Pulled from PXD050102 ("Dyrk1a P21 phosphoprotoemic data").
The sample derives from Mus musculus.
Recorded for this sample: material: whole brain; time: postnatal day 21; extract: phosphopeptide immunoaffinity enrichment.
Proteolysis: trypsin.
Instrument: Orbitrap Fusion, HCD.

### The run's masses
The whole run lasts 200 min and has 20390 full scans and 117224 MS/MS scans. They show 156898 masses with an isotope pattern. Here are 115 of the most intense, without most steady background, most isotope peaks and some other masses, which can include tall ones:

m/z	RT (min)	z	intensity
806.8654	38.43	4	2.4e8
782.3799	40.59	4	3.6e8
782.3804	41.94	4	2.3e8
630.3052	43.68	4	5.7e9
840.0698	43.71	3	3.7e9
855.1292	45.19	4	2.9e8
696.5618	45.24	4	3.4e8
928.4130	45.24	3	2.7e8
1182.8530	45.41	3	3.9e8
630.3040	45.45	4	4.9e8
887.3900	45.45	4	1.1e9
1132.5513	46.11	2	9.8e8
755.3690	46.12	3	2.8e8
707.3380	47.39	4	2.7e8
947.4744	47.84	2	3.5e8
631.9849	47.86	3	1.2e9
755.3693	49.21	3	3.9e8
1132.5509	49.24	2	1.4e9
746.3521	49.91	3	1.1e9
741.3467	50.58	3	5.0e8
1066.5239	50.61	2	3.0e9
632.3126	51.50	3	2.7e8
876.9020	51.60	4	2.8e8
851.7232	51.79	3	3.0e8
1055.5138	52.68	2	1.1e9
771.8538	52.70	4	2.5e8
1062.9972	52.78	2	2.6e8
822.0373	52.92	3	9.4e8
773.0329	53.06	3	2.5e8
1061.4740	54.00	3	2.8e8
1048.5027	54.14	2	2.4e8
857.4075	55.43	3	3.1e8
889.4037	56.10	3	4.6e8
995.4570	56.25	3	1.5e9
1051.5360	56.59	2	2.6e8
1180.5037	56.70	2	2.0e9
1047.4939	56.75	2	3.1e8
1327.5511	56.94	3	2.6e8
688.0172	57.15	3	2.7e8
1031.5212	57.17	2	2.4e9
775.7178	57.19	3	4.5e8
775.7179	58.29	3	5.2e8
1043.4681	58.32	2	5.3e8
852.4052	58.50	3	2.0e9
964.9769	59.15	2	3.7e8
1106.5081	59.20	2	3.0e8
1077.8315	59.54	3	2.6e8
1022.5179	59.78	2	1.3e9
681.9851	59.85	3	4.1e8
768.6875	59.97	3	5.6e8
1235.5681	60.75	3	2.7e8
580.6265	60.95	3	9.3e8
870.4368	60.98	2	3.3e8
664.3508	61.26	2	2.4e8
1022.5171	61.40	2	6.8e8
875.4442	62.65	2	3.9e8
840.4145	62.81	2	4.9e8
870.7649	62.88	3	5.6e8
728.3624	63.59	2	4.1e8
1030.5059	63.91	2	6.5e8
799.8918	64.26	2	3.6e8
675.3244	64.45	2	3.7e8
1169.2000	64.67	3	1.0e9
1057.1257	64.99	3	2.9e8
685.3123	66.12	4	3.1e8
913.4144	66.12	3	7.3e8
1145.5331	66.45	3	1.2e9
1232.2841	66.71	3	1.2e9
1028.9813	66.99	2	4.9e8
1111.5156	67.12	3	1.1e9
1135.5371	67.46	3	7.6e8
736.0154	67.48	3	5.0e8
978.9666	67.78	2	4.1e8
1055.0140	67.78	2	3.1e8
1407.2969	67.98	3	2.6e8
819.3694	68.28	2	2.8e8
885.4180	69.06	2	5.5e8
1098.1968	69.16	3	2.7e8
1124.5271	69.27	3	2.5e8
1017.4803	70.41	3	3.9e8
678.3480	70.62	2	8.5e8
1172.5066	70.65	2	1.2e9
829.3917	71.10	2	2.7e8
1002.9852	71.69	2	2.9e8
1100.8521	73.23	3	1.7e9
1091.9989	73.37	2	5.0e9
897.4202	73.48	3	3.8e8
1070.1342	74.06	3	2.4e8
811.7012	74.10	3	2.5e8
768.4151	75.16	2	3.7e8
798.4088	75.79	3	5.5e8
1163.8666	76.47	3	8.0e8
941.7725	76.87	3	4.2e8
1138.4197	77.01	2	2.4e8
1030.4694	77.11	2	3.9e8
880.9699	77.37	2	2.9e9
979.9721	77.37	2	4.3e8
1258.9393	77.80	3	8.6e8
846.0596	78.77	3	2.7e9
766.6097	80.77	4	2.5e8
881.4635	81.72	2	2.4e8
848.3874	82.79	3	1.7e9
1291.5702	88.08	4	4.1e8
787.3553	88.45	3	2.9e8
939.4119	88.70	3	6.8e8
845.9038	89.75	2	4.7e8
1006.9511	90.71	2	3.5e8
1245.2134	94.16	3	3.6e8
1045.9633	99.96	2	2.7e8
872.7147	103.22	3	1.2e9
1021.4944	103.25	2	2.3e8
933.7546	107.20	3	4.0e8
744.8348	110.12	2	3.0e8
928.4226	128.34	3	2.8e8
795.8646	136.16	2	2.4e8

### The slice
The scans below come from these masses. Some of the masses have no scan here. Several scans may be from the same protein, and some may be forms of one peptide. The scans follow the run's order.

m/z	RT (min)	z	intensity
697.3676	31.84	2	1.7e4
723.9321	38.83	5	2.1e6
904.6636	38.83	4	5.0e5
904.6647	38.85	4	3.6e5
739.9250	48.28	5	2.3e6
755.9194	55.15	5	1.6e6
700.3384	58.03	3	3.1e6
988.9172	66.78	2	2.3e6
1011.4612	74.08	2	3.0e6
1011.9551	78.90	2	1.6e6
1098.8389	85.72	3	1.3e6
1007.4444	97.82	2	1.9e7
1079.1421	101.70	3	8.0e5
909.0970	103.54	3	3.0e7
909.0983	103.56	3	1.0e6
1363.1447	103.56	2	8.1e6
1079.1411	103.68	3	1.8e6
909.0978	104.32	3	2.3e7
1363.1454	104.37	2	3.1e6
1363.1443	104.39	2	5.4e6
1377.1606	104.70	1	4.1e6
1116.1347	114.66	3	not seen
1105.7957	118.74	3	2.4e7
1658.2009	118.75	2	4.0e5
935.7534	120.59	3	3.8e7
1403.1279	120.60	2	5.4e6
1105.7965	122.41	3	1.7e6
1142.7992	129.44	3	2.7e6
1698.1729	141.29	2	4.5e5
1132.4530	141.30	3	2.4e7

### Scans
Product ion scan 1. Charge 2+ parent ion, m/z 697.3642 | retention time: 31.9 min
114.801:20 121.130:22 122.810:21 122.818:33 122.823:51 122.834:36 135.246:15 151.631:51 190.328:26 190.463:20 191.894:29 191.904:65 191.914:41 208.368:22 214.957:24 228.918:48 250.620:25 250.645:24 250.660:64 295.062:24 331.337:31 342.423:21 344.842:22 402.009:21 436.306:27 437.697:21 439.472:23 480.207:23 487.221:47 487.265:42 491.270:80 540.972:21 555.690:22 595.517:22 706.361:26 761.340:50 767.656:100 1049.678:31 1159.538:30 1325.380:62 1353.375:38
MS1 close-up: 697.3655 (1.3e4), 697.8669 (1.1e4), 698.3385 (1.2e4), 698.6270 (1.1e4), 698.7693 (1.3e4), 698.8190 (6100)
Candidate peptides: no reliable match

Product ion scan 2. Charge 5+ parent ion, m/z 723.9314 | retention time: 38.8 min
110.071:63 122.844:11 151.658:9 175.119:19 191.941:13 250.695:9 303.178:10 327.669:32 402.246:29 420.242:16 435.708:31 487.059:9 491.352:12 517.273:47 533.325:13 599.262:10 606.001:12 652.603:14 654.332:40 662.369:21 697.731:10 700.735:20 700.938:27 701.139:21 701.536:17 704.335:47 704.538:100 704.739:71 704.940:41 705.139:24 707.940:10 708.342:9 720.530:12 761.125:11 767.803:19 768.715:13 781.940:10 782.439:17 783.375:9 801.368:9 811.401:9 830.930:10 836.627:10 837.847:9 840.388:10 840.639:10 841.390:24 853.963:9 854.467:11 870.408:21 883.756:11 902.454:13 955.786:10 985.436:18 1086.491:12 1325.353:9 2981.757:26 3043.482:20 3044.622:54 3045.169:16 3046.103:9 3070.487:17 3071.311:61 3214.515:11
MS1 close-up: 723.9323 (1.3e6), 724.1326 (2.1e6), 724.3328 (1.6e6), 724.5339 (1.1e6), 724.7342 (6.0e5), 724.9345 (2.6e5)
Candidate peptides: {"[TMTpro]-DLEGNS[Phospho]LK[TMTpro]DSGHEESDQTDSEHDVQR": "98%"}
Source protein: Protocadherin-19 (Pcdh19, Q80TF3)
What each peak is: y1 175.119; y2 303.178; y3 402.246; y4 517.273; y5 654.332; y5++ 327.669; y6 783.375; y7 870.408; y7++ 435.708; y8 985.436; y9 1086.491; y14++ 837.847; y17+++ 652.603; b1 420.242; b2 533.325; b3 662.369; b9++ 830.930; b16+++ 801.368; y10-NH3++ 599.262; b6-H3PO4 902.454; b9-H3PO4++ 781.940; b11-H3PO4++ 853.963; precursor-H3PO4^5 704.335; precursor-NH3^5 720.530; Imm-H 110.071; precursor-H3PO4^5 isotope 704.538; precursor-H3PO4^5 2nd isotope 704.739; precursor-H3PO4^5 3rd isotope 704.940; b9-H3PO4++ isotope 782.439; b11-H3PO4++ isotope 854.467

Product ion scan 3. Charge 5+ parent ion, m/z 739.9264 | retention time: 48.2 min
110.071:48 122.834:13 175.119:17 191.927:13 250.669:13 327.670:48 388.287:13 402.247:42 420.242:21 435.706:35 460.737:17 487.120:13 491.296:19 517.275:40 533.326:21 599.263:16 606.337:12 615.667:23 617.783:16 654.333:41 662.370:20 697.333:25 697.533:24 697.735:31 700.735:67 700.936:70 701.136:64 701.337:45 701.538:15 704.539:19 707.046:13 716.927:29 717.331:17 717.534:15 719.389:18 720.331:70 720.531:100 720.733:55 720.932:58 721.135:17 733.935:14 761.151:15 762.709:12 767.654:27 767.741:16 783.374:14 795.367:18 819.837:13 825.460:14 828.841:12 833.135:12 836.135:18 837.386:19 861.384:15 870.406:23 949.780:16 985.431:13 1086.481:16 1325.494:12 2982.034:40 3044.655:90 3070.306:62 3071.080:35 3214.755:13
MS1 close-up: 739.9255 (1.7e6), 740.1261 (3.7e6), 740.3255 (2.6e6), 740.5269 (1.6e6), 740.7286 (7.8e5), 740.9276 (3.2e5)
Relative to scan 2, this peptide measures about 79.97 Da heavier. The peaks in common include scan 2's y4, y5, y5++, y6, y7, y7++, y8 and y9.
Candidate peptides: {"[TMTpro]-DLEGNSLK[TMTpro]DS[Phospho]GHEES[Phospho]DQTDSEHDVQR": "70%", "[TMTpro]-DLEGNS[Phospho]LK[TMTpro]DSGHEES[Phospho]DQTDSEHDVQR": "25%"}
Source protein: Protocadherin-19 (Pcdh19, Q80TF3)
What each peak is, taking the likeliest candidate: y1 175.119; y3 402.247; y4 517.275; y5 654.333; y5++ 327.670; y6 783.374; y7 870.406; y7++ 435.706; y8 985.431; y9 1086.481; b1 420.242; b2 533.326; b3 662.370; b4 719.389; y10-NH3++ 599.263; y14-H3PO4++ 828.841; b10-H3PO4++ 825.460; precursor-H3PO4^5 720.331; Imm-H 110.071; precursor-H3PO4^5 isotope 720.531; precursor-H3PO4^5 2nd isotope 720.733; precursor-H3PO4^5 3rd isotope 720.932

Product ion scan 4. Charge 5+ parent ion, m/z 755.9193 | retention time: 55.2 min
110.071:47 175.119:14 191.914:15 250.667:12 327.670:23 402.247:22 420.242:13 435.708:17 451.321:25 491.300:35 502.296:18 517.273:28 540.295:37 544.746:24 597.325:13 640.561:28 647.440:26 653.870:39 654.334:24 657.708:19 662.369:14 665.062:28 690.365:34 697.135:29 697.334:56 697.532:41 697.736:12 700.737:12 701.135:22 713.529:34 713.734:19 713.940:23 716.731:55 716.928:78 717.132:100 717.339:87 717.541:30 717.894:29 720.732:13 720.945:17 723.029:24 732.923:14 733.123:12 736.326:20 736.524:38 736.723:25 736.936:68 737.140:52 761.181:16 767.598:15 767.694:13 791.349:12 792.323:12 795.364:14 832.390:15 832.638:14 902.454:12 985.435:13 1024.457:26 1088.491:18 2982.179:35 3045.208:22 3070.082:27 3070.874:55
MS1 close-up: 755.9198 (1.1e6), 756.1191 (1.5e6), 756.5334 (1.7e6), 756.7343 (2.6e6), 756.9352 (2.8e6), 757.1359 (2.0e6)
Candidate peptides: {"[TMTpro]-DLEGNS[Phospho]LK[TMTpro]DS[Phospho]GHEES[Phospho]DQTDSEHDVQR": "30%", "[TMTpro]-DLEGNS[Phospho]LK[TMTpro]DSGHEES[Phospho]DQT[Phospho]DSEHDVQR": "25%", "[TMTpro]-DLEGNS[Phospho]LK[TMTpro]DS[Phospho]GHEESDQT[Phospho]DSEHDVQR": "20%", "[TMTpro]-DLEGNSLK[TMTpro]DS[Phospho]GHEES[Phospho]DQT[Phospho]DSEHDVQR": "5%", "something unlisted": "20%"}
Source protein: Protocadherin-19 (Pcdh19, Q80TF3)
What each peak is, taking the likeliest candidate: y1 175.119; y3 402.247; y4 517.273; y5 654.334; y5++ 327.670; y7++ 435.708; y8 985.435; b1 420.242; b3 662.369; b6-H3PO4 902.454; precursor-H3PO4^5 736.326; Imm-H 110.071; precursor-H3PO4^5 isotope 736.524; precursor-H3PO4^5 2nd isotope 736.723

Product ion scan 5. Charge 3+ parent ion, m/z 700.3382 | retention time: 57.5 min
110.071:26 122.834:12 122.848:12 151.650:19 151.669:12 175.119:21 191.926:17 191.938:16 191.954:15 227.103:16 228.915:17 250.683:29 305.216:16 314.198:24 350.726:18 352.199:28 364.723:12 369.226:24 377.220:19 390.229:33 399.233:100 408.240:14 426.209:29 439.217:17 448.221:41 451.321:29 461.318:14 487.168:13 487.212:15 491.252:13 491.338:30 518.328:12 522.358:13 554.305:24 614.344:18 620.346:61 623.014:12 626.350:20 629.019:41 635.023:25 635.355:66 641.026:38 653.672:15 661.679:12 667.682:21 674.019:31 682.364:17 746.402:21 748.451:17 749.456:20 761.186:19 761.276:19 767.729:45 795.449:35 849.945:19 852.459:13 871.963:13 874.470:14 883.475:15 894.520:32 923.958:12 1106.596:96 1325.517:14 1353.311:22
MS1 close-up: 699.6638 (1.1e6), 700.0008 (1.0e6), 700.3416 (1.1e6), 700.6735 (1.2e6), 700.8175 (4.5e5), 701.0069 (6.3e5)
Candidate peptides: {"[TMTpro]-RPS[Phospho]TS[Phospho]PDVLQGQPPR": "90%", "[TMTpro]-RPST[Phospho]S[Phospho]PDVLQGQPPR": "10%"}
Source protein: Ubiquitin-conjugating enzyme E2 J1 (Ube2j1, Q9JJZ4)
What each peak is, taking the likeliest candidate: y1 175.119; y3 369.226; y5 554.305; y6 682.364; y7 795.449; y8 894.520; y10 1106.596; b1 461.318; y3-NH3 352.199; b3-H3PO4++ 314.198; b4-H3PO4++ 364.723; b5-H3PO4++ 448.221; precursor-H3PO4+++ 667.682; whole tag 305.216

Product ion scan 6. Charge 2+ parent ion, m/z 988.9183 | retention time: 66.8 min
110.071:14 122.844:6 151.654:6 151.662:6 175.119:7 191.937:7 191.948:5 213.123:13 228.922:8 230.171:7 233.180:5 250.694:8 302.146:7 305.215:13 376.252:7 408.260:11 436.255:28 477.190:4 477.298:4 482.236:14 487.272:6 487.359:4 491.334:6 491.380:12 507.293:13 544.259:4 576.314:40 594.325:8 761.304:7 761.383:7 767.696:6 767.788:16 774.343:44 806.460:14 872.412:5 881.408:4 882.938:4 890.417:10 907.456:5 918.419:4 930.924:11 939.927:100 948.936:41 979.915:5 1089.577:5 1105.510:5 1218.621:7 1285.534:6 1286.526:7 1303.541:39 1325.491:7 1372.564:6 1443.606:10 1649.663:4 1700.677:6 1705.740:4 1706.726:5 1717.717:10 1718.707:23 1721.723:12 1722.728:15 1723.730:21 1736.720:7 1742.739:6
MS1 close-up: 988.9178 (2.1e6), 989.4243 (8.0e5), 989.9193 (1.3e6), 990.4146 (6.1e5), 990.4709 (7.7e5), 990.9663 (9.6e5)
Candidate peptides: {"[TMTpro]-MAS[Phospho]PTDTDYEYGSR": "85%", "something unlisted": "15%"}
Source protein: Transmembrane protein 198 (Tmem198, Q8BG75)
What each peak is: y1 175.119; y4 482.236; y6 774.343; y11 1303.541; b1 436.255; b2 507.293; y3-NH3 302.146; y11-H2O 1285.534; y11-NH3 1286.526; y12-H3PO4 1372.564; y13-H3PO4 1443.606; b3-H3PO4 576.314; b8-H3PO4 1105.510; a1 408.260; precursor-H3PO4++ 939.927; precursor-H2O++ 979.915; whole tag 305.215

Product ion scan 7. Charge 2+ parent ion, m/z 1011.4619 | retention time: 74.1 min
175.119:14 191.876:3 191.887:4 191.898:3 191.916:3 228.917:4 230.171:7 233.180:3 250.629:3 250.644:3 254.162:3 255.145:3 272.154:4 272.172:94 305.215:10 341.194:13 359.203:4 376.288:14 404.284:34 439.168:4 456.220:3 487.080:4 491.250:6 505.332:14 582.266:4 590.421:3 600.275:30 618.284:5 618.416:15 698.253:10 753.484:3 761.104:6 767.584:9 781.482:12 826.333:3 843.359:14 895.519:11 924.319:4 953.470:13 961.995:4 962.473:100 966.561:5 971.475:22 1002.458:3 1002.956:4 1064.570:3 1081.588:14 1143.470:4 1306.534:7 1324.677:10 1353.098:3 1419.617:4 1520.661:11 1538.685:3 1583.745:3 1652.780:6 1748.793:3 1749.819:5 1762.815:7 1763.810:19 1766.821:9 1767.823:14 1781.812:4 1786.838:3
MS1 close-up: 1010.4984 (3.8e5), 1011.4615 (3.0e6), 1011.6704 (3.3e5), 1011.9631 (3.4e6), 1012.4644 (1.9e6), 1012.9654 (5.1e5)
Candidate peptides: {"[TMTpro]-VTLYNADQDGSDS[Phospho]PR": "99%"}
Source protein: Forkhead box protein J3 (Foxj3, Q8BUR3)
What each peak is: y1 175.119; y2 272.172; y3 439.168; y6 698.253; b1 404.284; b2 505.332; b3 618.416; b4 781.482; b5 895.519; b6 966.561; b7 1081.588; b9 1324.677; b12 1583.745; y2-H2O 254.162; y2-NH3 255.145; y3-H3PO4 341.194; y4-H3PO4 456.220; y6-H3PO4 600.275; y8-H3PO4 843.359; y8-NH3 924.319; y11-H3PO4 1143.470; y12-H3PO4 1306.534; y13-H3PO4 1419.617; y14-H3PO4 1520.661; b7-NH3 1064.570; b13-H3PO4 1652.780; b14-H3PO4 1749.819; a1 376.288; a3 590.421; a4 753.484; precursor-H3PO4++ 962.473; precursor-H2O++ 1002.458; precursor-NH3++ 1002.956; whole tag 305.215

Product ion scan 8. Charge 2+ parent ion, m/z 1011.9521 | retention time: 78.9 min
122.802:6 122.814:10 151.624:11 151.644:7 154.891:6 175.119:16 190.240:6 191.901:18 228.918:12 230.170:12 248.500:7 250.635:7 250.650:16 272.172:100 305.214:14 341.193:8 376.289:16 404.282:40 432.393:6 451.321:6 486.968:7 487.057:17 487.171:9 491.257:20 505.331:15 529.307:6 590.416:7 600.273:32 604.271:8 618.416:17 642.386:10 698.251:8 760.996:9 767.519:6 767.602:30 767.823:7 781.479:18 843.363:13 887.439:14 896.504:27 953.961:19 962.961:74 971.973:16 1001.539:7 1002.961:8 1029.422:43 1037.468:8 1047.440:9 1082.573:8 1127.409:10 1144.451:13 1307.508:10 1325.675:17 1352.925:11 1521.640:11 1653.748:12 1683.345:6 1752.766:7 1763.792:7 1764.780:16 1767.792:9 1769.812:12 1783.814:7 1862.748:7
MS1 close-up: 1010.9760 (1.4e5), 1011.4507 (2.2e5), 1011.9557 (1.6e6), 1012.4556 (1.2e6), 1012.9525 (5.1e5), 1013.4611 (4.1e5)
Compared with scan 7, this peptide measures about 0.98 Da heavier. Shared peaks include that scan's b1, b2, b3, b4, y1, y2 and y6. Moved by the same mass: that scan's b5 to 896.504, b7 to 1082.573.
Candidate peptides: {"[TMTpro]-VTLYN[Deamidated]ADQDGS[Phospho]DSPR": "90%"}
Source protein: Forkhead box protein J3 (Foxj3, Q8BUR3)
What each peak is: y1 175.119; y2 272.172; y6 698.251; y10 1127.409; b1 404.282; b2 505.331; b3 618.416; b4 781.479; b5 896.504; b7 1082.573; y3-H2O 341.193; y6-H3PO4 600.273; y8-H3PO4 843.363; y10-H3PO4 1029.422; y11-H3PO4 1144.451; y12-H3PO4 1307.508; y14-H3PO4 1521.640; b13-H3PO4 1653.748; a1 376.289; a3 590.416; precursor-H3PO4++ 962.961; whole tag 305.214

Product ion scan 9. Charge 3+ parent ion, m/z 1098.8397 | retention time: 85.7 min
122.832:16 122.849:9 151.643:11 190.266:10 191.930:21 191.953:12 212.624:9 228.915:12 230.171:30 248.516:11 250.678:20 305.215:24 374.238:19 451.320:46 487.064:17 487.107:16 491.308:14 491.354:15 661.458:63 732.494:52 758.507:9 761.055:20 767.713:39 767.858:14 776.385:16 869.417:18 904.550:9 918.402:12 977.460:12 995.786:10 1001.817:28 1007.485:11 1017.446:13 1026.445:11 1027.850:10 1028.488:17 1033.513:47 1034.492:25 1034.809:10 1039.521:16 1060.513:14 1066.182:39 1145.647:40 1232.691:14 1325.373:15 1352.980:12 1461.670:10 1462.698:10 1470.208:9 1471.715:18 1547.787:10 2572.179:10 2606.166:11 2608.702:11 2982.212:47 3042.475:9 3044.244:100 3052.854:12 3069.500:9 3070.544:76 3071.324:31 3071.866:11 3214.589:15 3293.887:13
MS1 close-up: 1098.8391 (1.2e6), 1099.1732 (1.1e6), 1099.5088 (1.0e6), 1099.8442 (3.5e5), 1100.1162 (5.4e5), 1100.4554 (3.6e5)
Candidate peptides: {"[TMTpro]-S[Phospho]GS[Phospho]EDEMK[TMTpro]DADESPGSGDAPLK[TMTpro]": "90%"}
Source protein: Calmegin (Clgn, P52194)
What each peak is: y1 451.320; y3 661.458; y4 732.494; y6 904.550; y9 1145.647; y10 1232.691; y13 1547.787; b8-H3PO4++ 767.858; b11-H3PO4++ 918.402; b13-H3PO4++ 1026.445; precursor-H3PO4+++ 1066.182; whole tag 305.215

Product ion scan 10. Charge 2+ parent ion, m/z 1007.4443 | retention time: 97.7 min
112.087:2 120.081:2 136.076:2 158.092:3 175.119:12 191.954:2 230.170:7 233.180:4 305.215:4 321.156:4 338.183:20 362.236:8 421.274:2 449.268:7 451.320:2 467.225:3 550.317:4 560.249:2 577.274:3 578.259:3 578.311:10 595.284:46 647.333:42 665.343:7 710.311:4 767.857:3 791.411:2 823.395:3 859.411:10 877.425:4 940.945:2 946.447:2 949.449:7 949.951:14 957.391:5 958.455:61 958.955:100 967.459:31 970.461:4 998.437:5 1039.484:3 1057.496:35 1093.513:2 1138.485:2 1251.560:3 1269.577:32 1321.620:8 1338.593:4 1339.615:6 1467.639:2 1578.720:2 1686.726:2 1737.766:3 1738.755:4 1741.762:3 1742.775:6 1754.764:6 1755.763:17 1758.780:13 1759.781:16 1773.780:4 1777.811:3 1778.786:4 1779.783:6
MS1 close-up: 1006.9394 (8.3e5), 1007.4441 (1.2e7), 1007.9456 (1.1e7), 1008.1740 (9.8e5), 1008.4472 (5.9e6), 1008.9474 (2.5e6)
Candidate peptides: {"[Acetyl]-M[Oxidation]YRDSPLM[Oxidation]STPVANDSR": "30%", "something unlisted": "70%"}
Source protein: Transmembrane protein 71 (Tmem71, Q149F5), if the peptide is right
What each peak is: y1 175.119; y8 859.411; y9 946.447; y10 1093.513; y1-NH3 158.092; y11-NH3++ 595.284; b4-CH4SO 560.249; precursor-H2O++ 998.437; Imm-R-NH3 112.087; Imm-Y 136.076

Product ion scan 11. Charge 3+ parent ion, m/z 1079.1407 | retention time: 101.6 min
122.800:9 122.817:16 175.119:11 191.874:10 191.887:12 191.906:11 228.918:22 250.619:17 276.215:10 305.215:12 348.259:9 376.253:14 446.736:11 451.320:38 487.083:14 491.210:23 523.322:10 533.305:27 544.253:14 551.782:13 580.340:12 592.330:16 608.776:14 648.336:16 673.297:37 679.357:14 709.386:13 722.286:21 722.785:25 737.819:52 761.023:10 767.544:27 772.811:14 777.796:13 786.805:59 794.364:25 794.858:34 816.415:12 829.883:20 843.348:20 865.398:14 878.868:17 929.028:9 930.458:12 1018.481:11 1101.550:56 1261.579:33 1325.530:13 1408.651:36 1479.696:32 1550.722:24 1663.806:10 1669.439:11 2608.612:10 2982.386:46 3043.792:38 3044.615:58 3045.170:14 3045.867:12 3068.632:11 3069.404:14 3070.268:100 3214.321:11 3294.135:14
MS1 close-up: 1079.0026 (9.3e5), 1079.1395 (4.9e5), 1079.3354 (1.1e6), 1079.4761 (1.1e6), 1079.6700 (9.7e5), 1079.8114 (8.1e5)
Candidate peptides: {"[TMTpro]-ATDSHSDS[Phospho]EEELAAFC[Carbamidomethyl]PQLDDSTVAR": "90%", "[TMTpro]-ATDSHS[Phospho]DSEEELAAFC[Carbamidomethyl]PQLDDSTVAR": "5%"}
Source protein: Reticulophagy regulator 3 (Retreg3, Q9CQV4)
What each peak is, taking the likeliest candidate: y1 175.119; y5 533.305; y6 648.336; y10 1101.550; y11 1261.579; y12 1408.651; y13 1479.696; y14 1550.722; y15 1663.806; b1 376.253; b3 592.330; b4 679.357; b5 816.415; b7 1018.481; b10++ 722.286; b11++ 786.805; b12++ 843.348; b13++ 878.868; b8-H3PO4++ 544.253; b9-H3PO4++ 608.776; b10-H3PO4++ 673.297; b11-H3PO4++ 737.819; b11-H2O++ 777.796; b12-H3PO4++ 794.364; b13-H3PO4++ 829.883; b14-H3PO4++ 865.398; a1 348.259; whole tag 305.215; b10++ isotope 722.785; b12-H3PO4++ isotope 794.858

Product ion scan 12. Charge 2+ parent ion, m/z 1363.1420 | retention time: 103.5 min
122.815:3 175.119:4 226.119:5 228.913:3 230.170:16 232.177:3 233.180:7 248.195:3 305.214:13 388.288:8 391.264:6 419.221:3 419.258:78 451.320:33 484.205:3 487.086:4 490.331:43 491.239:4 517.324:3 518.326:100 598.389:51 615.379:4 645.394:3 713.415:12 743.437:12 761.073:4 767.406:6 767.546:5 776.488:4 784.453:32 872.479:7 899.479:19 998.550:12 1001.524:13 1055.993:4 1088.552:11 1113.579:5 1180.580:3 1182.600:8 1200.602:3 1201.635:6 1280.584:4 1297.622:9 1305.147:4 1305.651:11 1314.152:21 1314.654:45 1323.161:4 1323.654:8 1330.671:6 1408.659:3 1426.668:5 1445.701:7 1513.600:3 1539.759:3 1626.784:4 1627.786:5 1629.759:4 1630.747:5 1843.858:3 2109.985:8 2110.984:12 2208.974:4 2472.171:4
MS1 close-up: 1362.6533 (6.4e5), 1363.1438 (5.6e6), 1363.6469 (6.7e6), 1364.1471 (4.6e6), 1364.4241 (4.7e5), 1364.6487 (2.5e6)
Candidate peptides: {"[TMTpro]-NVPQEESLEDS[Phospho]DVDADFK[TMTpro]": "99%"}
Source protein: Importin subunit alpha-4 (Kpna3, O35344)
What each peak is: y1 451.320; y2 598.389; y3 713.415; y4 784.453; y5 899.479; y6 998.550; y7 1113.579; y8 1280.584; b1 419.258; b2 518.326; b3 615.379; b4 743.437; b5 872.479; b6 1001.524; b7 1088.552; b8 1201.635; b9 1330.671; b10 1445.701; y8-H3PO4 1182.600; y9-H3PO4 1297.622; y10-H3PO4 1426.668; y11-H3PO4 1539.759; y12-H3PO4 1626.784; y16-H3PO4 2109.985; b12-H3PO4 1629.759; b14-H3PO4 1843.858; a1 391.264; a2 490.331; precursor-H3PO4++ 1314.152; PQ internal 226.119; PQEE internal 484.205; whole tag 305.214; precursor-H3PO4++ isotope 1314.654; y12-H3PO4 isotope 1627.786; y16-H3PO4 isotope 2110.984

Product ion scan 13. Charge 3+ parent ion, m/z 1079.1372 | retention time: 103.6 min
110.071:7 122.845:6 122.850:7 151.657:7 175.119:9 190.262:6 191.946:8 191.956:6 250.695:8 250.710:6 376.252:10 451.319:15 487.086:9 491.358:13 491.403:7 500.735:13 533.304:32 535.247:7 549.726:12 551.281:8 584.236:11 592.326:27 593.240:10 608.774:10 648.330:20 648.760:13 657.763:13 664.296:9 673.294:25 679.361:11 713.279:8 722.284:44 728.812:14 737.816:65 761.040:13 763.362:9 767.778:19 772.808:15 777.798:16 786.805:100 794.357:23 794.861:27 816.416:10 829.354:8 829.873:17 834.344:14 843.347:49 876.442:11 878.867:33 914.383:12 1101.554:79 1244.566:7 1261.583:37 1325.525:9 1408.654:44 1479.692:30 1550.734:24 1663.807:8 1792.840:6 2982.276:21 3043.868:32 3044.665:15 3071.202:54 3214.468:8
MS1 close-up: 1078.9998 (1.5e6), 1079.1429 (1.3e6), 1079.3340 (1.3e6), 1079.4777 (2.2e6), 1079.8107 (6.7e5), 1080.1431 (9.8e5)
Same precursor as scan 11, but 2 min later. A modification may sit on another residue here, which would move the fragments between the two sites. Recurring here: scan 11's y5, y6, y10, y11, y12, y13, y14 and y15.
Candidate peptides: {"[TMTpro]-ATDSHS[Phospho]DSEEELAAFC[Carbamidomethyl]PQLDDSTVAR": "99%"}
Source protein: Reticulophagy regulator 3 (Retreg3, Q9CQV4)
What each peak is: y1 175.119; y5 533.304; y6 648.330; y7 763.362; y8 876.442; y10 1101.554; y10++ 551.281; y11 1261.583; y12 1408.654; y13 1479.692; y14 1550.734; y15 1663.807; y16 1792.840; b1 376.252; b3 592.326; b4 679.361; b5 816.416; b7++ 549.726; b8++ 593.240; b9++ 657.763; b10++ 722.284; b11++ 786.805; b12++ 843.347; b13++ 878.867; b14++ 914.383; y11-NH3 1244.566; b7-H3PO4++ 500.735; b8-H2O++ 584.236; b9-H3PO4++ 608.774; b9-H2O++ 648.760; b10-H3PO4++ 673.294; b10-H2O++ 713.279; b11-H3PO4++ 737.816; b11-H2O++ 777.798; b12-H3PO4++ 794.357; b12-H2O++ 834.344; b13-H3PO4++ 829.873; Imm-H 110.071; b12-H3PO4++ isotope 794.861

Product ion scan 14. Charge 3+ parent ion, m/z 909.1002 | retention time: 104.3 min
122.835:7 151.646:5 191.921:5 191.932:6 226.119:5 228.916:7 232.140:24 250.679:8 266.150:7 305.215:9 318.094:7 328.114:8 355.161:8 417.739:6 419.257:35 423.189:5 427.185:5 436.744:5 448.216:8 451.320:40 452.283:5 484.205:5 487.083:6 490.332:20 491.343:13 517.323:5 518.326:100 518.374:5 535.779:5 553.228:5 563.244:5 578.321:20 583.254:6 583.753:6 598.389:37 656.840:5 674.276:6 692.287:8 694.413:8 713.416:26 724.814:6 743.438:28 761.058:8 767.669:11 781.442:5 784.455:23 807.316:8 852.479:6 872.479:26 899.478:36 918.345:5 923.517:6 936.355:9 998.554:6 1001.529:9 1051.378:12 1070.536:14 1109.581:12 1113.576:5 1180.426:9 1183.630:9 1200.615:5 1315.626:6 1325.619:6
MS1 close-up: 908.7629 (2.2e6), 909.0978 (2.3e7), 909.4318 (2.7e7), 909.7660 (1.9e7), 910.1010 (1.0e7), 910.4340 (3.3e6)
The same neutral mass as scan 12, at another charge. A modification may sit on another residue here, which would move the fragments between the two sites. Shared peaks include scan 12's b6, y1, y2, y3, y4, y5, y6 and y7.
Candidate peptides: {"[TMTpro]-NVPQEES[Phospho]LEDSDVDADFK[TMTpro]": "99%"}
Source protein: Importin subunit alpha-4 (Kpna3, O35344)
What each peak is: y1 451.320; y2 598.389; y3 713.416; y4 784.455; y5 899.478; y6 998.554; y7 1113.576; y8 1200.615; y9 1315.626; b1 419.257; b2 518.326; b4 743.438; b5 872.479; b6 1001.529; b7-H3PO4 1070.536; b8-H3PO4 1183.630; a2 490.332; PQ internal 226.119; DSD internal 318.094; PQE internal 355.161; PQEE internal 484.205; whole tag 305.215

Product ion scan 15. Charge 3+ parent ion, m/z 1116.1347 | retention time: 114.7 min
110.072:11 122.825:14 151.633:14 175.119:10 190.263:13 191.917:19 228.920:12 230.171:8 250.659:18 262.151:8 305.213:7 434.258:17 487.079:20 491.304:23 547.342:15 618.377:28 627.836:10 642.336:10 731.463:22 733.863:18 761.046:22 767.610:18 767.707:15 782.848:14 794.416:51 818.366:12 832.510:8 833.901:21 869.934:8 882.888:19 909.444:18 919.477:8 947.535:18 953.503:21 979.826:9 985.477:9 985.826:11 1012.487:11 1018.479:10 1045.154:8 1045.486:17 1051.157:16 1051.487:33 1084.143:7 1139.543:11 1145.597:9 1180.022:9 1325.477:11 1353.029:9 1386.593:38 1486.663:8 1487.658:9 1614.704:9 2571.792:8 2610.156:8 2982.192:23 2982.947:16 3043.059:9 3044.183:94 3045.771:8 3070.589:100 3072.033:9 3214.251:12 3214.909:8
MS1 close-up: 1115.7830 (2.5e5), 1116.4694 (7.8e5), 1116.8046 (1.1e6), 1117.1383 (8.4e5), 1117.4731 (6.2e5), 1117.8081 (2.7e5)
Candidate peptides: {"[TMTpro]-ELAITDS[Phospho]EHS[Phospho]DAEVSC[Carbamidomethyl]TENGTFNLSR": "90%"}
Source protein: Reticulophagy regulator 3 (Retreg3, Q9CQV4)
What each peak is: y1 175.119; y2 262.151; y7 794.416; b1 434.258; b2 547.342; b3 618.377; b4 731.463; b5 832.510; b6 947.535; b8-H3PO4 1145.597; b11-H3PO4++ 782.848; b12-H3PO4++ 818.366; b13-H3PO4++ 882.888; Imm-H 110.072; whole tag 305.213

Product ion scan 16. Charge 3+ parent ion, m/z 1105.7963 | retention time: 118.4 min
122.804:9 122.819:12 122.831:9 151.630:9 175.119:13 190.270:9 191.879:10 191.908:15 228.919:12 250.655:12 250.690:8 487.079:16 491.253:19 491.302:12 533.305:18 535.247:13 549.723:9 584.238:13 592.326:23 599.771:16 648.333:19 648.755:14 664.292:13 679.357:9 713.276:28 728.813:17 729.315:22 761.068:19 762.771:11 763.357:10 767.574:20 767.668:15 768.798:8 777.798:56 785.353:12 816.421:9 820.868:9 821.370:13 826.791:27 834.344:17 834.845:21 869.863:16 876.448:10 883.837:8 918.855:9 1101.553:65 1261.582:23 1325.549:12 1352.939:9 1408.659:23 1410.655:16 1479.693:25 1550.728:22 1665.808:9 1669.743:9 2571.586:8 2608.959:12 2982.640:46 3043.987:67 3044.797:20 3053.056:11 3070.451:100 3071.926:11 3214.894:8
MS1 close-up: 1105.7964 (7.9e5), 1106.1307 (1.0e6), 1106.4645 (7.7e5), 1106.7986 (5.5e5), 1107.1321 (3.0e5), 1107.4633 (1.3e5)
Against scan 11, the neutral mass is about 79.97 Da heavier. The peaks in common include scan 11's y1, y5, y6, y10, y11, y12, y13 and y14. Shifted by that mass, divided by the ion's charge: that scan's b11++ to 826.791, b13++ to 918.855.
Candidate peptides: {"[TMTpro]-ATDSHS[Phospho]DS[Phospho]EEELAAFC[Carbamidomethyl]PQLDDSTVAR": "99%"}
Source protein: Reticulophagy regulator 3 (Retreg3, Q9CQV4)
What each peak is: y1 175.119; y5 533.305; y6 648.333; y7 763.357; y8 876.448; y10 1101.553; y11 1261.582; y12 1408.659; y13 1479.693; y14 1550.728; b3 592.326; b4 679.357; b5 816.421; b7++ 549.723; b11++ 826.791; b13++ 918.855; b8-H3PO4++ 584.238; b9-H3PO4++ 648.755; b10-H3PO4++ 713.276; b11-H3PO4++ 777.798; b12-H3PO4++ 834.344; b13-H3PO4++ 869.863; b12-H3PO4++ isotope 834.845

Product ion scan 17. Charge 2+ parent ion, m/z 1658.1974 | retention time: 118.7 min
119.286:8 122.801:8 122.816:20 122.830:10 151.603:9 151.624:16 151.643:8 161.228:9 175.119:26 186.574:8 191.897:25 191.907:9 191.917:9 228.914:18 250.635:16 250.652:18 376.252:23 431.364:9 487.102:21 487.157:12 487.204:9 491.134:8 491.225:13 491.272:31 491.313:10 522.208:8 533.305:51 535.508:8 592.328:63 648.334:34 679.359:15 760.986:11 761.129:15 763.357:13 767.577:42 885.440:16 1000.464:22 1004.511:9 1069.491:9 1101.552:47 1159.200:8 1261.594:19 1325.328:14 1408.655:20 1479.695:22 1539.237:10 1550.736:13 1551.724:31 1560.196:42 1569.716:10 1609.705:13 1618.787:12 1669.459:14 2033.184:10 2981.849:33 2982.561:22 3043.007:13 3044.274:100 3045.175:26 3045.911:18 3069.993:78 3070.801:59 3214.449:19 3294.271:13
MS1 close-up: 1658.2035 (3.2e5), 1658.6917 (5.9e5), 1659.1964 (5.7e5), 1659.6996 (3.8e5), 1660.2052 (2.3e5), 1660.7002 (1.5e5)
Same neutral mass as scan 16, in a different charge state and at about the same time. Shared peaks include that scan's y5, y6, y7, y10, y11, y12, y13 and y14.
Candidate peptides: {"[TMTpro]-ATDSHS[Phospho]DS[Phospho]EEELAAFC[Carbamidomethyl]PQLDDSTVAR": "98%"}
Source protein: Reticulophagy regulator 3 (Retreg3, Q9CQV4)
What each peak is: y1 175.119; y5 533.305; y6 648.334; y7 763.357; y9 1004.511; y10 1101.552; y11 1261.594; y12 1408.655; y13 1479.695; y14 1550.736; b1 376.252; b3 592.328; b4 679.359; b6-H3PO4 885.440; b7-H3PO4 1000.464

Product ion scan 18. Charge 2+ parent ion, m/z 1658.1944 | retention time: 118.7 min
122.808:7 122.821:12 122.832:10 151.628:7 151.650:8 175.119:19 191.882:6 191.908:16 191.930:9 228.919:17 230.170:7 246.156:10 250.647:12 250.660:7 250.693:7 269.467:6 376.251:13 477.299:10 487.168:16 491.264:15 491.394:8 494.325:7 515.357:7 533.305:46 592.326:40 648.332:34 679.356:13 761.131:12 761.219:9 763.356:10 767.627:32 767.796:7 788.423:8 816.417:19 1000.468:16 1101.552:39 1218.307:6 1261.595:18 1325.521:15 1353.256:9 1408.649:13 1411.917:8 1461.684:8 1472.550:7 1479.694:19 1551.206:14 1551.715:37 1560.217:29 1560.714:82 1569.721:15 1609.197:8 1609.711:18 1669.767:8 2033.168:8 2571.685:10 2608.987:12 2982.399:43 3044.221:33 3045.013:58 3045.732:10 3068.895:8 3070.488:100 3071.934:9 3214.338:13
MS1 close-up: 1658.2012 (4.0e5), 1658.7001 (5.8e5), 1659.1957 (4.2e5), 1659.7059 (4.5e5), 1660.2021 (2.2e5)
The same precursor as scan 17 and at about the same time. Recurring here: that scan's y1, y5, y6, y7, y10, y11, y12 and y13.
Candidate peptides: {"[TMTpro]-ATDSHS[Phospho]DS[Phospho]EEELAAFC[Carbamidomethyl]PQLDDSTVAR": "99%"}
Source protein: Reticulophagy regulator 3 (Retreg3, Q9CQV4)
What each peak is: y1 175.119; y2 246.156; y5 533.305; y6 648.332; y7 763.356; y10 1101.552; y11 1261.595; y12 1408.649; y13 1479.694; b1 376.251; b2 477.299; b3 592.326; b4 679.356; b5 816.417; y13-H2O 1461.684; b7-H3PO4 1000.468; b20-H2O++ 1325.521; a5 788.423; precursor-H3PO4++ 1609.197; precursor-H3PO4++ isotope 1609.711

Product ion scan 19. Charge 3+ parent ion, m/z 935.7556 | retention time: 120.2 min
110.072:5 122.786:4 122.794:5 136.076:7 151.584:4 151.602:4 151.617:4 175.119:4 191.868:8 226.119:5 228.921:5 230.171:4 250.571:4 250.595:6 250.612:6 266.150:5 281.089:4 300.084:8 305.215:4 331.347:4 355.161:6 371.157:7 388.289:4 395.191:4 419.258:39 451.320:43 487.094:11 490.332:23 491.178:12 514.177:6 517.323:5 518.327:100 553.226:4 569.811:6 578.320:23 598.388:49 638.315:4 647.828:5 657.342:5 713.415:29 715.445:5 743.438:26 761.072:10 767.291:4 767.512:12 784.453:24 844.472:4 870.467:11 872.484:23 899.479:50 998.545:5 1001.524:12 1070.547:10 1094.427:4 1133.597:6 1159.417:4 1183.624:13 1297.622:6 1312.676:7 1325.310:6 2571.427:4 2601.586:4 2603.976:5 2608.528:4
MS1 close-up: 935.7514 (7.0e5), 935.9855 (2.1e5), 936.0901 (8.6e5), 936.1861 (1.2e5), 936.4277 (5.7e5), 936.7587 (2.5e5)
Against scan 14, the neutral mass is about 79.97 Da heavier. Recurring here: that scan's b5, b6, y1, y2, y3, y4, y5 and y6.
Candidate peptides: {"[TMTpro]-NVPQEES[Phospho]LEDS[Phospho]DVDADFK[TMTpro]": "99%"}
Source protein: Importin subunit alpha-4 (Kpna3, O35344)
What each peak is: y1 451.320; y2 598.388; y3 713.415; y4 784.453; y5 899.479; y6 998.545; b1 419.258; b2 518.327; b4 743.438; b5 872.484; b6 1001.524; y9-H3PO4 1297.622; b7-H3PO4 1070.547; b8-H3PO4 1183.624; b9-H3PO4 1312.676; a2 490.332; a4 715.445; PQ internal 226.119; S[Phospho]L internal 281.089; PQE internal 355.161; whole tag 305.215

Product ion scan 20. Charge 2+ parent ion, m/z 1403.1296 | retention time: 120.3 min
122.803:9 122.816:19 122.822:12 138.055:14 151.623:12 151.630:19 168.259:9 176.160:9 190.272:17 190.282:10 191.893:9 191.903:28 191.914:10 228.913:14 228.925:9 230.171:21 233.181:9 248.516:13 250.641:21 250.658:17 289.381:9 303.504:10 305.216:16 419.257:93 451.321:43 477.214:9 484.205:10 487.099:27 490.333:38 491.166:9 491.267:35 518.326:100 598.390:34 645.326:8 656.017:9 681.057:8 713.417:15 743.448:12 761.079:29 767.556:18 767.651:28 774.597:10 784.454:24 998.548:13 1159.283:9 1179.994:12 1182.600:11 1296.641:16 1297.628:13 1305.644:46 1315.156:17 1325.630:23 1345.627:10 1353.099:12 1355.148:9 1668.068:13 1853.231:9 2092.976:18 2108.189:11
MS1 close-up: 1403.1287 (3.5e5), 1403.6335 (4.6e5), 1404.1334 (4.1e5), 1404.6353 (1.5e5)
The same neutral mass as scan 19, in a different charge state and at about the same time. Shared peaks include scan 19's b1, b2, y1, y2, y3, y4 and y6.
Candidate peptides: {"[TMTpro]-NVPQEES[Phospho]LEDS[Phospho]DVDADFK[TMTpro]": "99%"}
Source protein: Importin subunit alpha-4 (Kpna3, O35344)
What each peak is: y1 451.321; y2 598.390; y3 713.417; y4 784.454; y6 998.548; b1 419.257; b2 518.326; y8-H3PO4 1182.600; y9-H3PO4 1297.628; a2 490.333; PQEE internal 484.205; whole tag 305.216

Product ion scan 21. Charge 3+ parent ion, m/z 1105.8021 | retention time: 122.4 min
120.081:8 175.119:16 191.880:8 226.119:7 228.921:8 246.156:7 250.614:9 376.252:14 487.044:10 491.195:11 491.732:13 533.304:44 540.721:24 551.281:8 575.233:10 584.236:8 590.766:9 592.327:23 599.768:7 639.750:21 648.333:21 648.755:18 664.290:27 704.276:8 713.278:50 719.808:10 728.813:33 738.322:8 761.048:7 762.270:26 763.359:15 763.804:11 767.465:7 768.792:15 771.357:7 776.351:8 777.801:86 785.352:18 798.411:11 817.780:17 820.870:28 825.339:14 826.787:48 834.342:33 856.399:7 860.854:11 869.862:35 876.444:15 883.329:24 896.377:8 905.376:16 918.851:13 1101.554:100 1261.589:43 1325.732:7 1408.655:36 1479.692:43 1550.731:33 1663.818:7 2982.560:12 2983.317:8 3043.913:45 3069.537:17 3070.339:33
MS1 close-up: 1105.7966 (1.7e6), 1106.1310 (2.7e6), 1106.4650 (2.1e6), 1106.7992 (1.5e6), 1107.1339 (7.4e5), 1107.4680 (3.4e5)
Same neutral mass as scan 17, at another charge, but 4 min later. A modification may sit on another residue here, which would move the fragments between the two sites. Shared peaks include that scan's y5, y6, y7, y10, y11, y12, y13 and y14.
Candidate peptides: {"[TMTpro]-ATDS[Phospho]HS[Phospho]DSEEELAAFC[Carbamidomethyl]PQLDDSTVAR": "95%"}
Source protein: Reticulophagy regulator 3 (Retreg3, Q9CQV4)
What each peak is: y1 175.119; y2 246.156; y5 533.304; y6 648.333; y7 763.359; y8 876.444; y10 1101.554; y10++ 551.281; y11 1261.589; y12 1408.655; y13 1479.692; y14 1550.731; y15 1663.818; b1 376.252; b3 592.327; b5 896.377; b10++ 762.270; b11++ 826.787; b12++ 883.329; b13++ 918.851; b5-H3PO4 798.411; b7-H3PO4++ 540.721; b8-H3PO4++ 584.236; b9-H3PO4++ 648.755; b10-H3PO4++ 713.278; b11-H3PO4++ 777.801; b11-H2O++ 817.780; b12-H3PO4++ 834.342; b13-H3PO4++ 869.862; b14-H3PO4++ 905.376; PQ internal 226.119; Imm-F 120.081

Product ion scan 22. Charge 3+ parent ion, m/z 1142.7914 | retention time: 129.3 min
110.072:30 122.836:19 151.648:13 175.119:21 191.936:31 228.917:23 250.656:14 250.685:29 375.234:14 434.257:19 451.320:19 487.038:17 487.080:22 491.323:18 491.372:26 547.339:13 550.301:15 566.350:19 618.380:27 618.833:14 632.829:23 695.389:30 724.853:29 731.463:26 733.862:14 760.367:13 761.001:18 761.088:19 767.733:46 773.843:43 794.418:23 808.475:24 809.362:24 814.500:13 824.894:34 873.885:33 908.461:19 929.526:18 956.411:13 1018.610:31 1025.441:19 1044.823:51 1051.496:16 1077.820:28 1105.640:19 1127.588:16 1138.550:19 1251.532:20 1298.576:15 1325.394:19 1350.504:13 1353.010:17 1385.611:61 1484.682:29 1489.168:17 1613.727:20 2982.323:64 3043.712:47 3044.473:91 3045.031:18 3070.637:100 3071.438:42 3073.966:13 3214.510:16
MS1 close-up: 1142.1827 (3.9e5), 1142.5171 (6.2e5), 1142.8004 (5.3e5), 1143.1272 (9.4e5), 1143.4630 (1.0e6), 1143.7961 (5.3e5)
Relative to scan 15, this peptide measures about 79.97 Da heavier. Shared peaks include that scan's b1, b2, b3, b4, y1 and y7.
Candidate peptides: {"[TMTpro]-ELAIT[Phospho]DS[Phospho]EHS[Phospho]DAEVSC[Carbamidomethyl]TENGTFNLSR": "95%"}
Source protein: Reticulophagy regulator 3 (Retreg3, Q9CQV4)
What each peak is: y1 175.119; y3 375.234; y7 794.418; y8 908.461; y10 1138.550; y11 1298.576; y12 1385.611; y13 1484.682; y14 1613.727; b1 434.257; b2 547.339; b3 618.380; b4 731.463; b5-H3PO4 814.500; b6-H3PO4 929.526; Imm-H 110.072

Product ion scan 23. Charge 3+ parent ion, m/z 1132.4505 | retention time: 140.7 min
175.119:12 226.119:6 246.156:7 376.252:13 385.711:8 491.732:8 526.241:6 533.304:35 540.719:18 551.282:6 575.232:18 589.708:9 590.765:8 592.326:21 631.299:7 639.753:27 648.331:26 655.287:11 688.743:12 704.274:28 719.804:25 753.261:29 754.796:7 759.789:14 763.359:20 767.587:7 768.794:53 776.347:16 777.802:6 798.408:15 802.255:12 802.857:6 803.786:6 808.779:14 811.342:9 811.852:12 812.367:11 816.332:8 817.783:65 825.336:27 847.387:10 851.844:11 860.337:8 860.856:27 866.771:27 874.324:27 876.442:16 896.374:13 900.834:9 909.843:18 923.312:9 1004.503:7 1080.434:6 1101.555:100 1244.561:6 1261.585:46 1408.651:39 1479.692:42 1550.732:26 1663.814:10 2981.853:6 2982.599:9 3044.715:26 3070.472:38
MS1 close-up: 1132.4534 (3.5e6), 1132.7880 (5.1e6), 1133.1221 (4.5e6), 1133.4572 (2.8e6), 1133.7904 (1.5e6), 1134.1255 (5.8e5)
Relative to scan 21, the neutral mass is about 79.95 Da heavier. The peaks in common include scan 21's y8, y10, y10++, y11, y12, y13, y14 and y15. Shifted by that mass, divided by the ion's charge: scan 21's b10++ to 802.255, b11++ to 866.771, b12++ to 923.312.
Candidate peptides: {"[TMTpro]-ATDS[Phospho]HS[Phospho]DS[Phospho]EEELAAFC[Carbamidomethyl]PQLDDSTVAR": "98%"}
Source protein: Reticulophagy regulator 3 (Retreg3, Q9CQV4)
What each peak is: y1 175.119; y2 246.156; y5 533.304; y6 648.331; y7 763.359; y8 876.442; y9 1004.503; y10 1101.555; y10++ 551.282; y11 1261.585; y11++ 631.299; y12 1408.651; y13 1479.692; y14 1550.732; y15 1663.814; b1 376.252; b3 592.326; b7++ 589.708; b10++ 802.255; b11++ 866.771; b12++ 923.312; y11-NH3 1244.561; b5-H3PO4 798.408; b7-H3PO4 1080.434; b7-H3PO4++ 540.719; b9-H3PO4++ 688.743; b10-H3PO4++ 753.261; b11-H3PO4++ 817.783; b12-H3PO4++ 874.324; b13-H3PO4++ 909.843; PQ internal 226.119

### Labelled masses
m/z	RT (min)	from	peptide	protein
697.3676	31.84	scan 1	unknown	-
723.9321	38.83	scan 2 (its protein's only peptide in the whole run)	[TMTpro]-DLEGNS[Phospho]LK[TMTpro]DSGHEESDQTDSEHDVQR	Pcdh19 (rests on one peptide)
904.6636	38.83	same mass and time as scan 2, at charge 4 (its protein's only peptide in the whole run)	[TMTpro]-DLEGNS[Phospho]LK[TMTpro]DSGHEESDQTDSEHDVQR	Pcdh19 (rests on one peptide)
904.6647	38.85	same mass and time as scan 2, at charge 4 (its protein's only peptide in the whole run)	[TMTpro]-DLEGNS[Phospho]LK[TMTpro]DSGHEESDQTDSEHDVQR	Pcdh19 (rests on one peptide)
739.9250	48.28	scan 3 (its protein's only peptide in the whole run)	[TMTpro]-DLEGNSLK[TMTpro]DS[Phospho]GHEES[Phospho]DQTDSEHDVQR (site uncertain)	Pcdh19 (rests on one peptide)
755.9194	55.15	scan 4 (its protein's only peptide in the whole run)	[TMTpro]-DLEGNS[Phospho]LK[TMTpro]DS[Phospho]GHEES[Phospho]DQTDSEHDVQR (site uncertain)	Pcdh19 (rests on one peptide)
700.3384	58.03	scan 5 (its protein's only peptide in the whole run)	[TMTpro]-RPS[Phospho]TS[Phospho]PDVLQGQPPR (site uncertain)	Ube2j1 (rests on one peptide)
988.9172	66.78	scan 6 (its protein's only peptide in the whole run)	[TMTpro]-MAS[Phospho]PTDTDYEYGSR	Tmem198 (rests on one peptide)
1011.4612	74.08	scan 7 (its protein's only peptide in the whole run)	[TMTpro]-VTLYNADQDGSDS[Phospho]PR	Foxj3 (rests on one peptide)
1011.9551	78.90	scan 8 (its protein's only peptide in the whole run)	[TMTpro]-VTLYN[Deamidated]ADQDGS[Phospho]DSPR	Foxj3 (rests on one peptide)
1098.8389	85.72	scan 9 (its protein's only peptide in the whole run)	[TMTpro]-S[Phospho]GS[Phospho]EDEMK[TMTpro]DADESPGSGDAPLK[TMTpro]	Clgn (rests on one peptide)
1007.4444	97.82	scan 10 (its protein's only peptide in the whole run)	[Acetyl]-M[Oxidation]YRDSPLM[Oxidation]STPVANDSR (only a guess)	Tmem71, if the peptide is right (rests on one peptide)
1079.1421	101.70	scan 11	[TMTpro]-ATDSHSDS[Phospho]EEELAAFC[Carbamidomethyl]PQLDDSTVAR (site uncertain)	Retreg3
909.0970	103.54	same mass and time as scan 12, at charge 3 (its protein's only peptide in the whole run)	[TMTpro]-NVPQEESLEDS[Phospho]DVDADFK[TMTpro]	Kpna3 (rests on one peptide)
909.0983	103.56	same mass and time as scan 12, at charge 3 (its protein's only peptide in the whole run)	[TMTpro]-NVPQEESLEDS[Phospho]DVDADFK[TMTpro]	Kpna3 (rests on one peptide)
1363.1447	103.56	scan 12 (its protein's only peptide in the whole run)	[TMTpro]-NVPQEESLEDS[Phospho]DVDADFK[TMTpro]	Kpna3 (rests on one peptide)
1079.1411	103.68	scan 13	[TMTpro]-ATDSHS[Phospho]DSEEELAAFC[Carbamidomethyl]PQLDDSTVAR	Retreg3
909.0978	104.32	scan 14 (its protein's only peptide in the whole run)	[TMTpro]-NVPQEES[Phospho]LEDSDVDADFK[TMTpro]	Kpna3 (rests on one peptide)
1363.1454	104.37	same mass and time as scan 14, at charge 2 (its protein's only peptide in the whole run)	[TMTpro]-NVPQEES[Phospho]LEDSDVDADFK[TMTpro]	Kpna3 (rests on one peptide)
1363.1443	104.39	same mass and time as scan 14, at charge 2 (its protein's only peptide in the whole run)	[TMTpro]-NVPQEES[Phospho]LEDSDVDADFK[TMTpro]	Kpna3 (rests on one peptide)
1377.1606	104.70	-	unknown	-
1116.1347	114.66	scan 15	[TMTpro]-ELAITDS[Phospho]EHS[Phospho]DAEVSC[Carbamidomethyl]TENGTFNLSR	Retreg3
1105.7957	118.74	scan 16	[TMTpro]-ATDSHS[Phospho]DS[Phospho]EEELAAFC[Carbamidomethyl]PQLDDSTVAR	Retreg3
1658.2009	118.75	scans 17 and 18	[TMTpro]-ATDSHS[Phospho]DS[Phospho]EEELAAFC[Carbamidomethyl]PQLDDSTVAR	Retreg3
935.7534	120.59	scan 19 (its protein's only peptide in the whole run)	[TMTpro]-NVPQEES[Phospho]LEDS[Phospho]DVDADFK[TMTpro]	Kpna3 (rests on one peptide)
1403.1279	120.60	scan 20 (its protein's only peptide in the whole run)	[TMTpro]-NVPQEES[Phospho]LEDS[Phospho]DVDADFK[TMTpro]	Kpna3 (rests on one peptide)
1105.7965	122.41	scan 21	[TMTpro]-ATDS[Phospho]HS[Phospho]DSEEELAAFC[Carbamidomethyl]PQLDDSTVAR	Retreg3
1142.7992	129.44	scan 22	[TMTpro]-ELAIT[Phospho]DS[Phospho]EHS[Phospho]DAEVSC[Carbamidomethyl]TENGTFNLSR	Retreg3
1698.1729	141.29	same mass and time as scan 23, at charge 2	[TMTpro]-ATDS[Phospho]HS[Phospho]DS[Phospho]EEELAAFC[Carbamidomethyl]PQLDDSTVAR	Retreg3
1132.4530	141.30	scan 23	[TMTpro]-ATDS[Phospho]HS[Phospho]DS[Phospho]EEELAAFC[Carbamidomethyl]PQLDDSTVAR	Retreg3

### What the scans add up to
- Scans 11, 13, 15, 16, 17, 18, 21, 22 and 23: 2 peptides of Reticulophagy regulator 3 (Retreg3, Q9CQV4). These scans cover residues 253-304 of its 466 residues.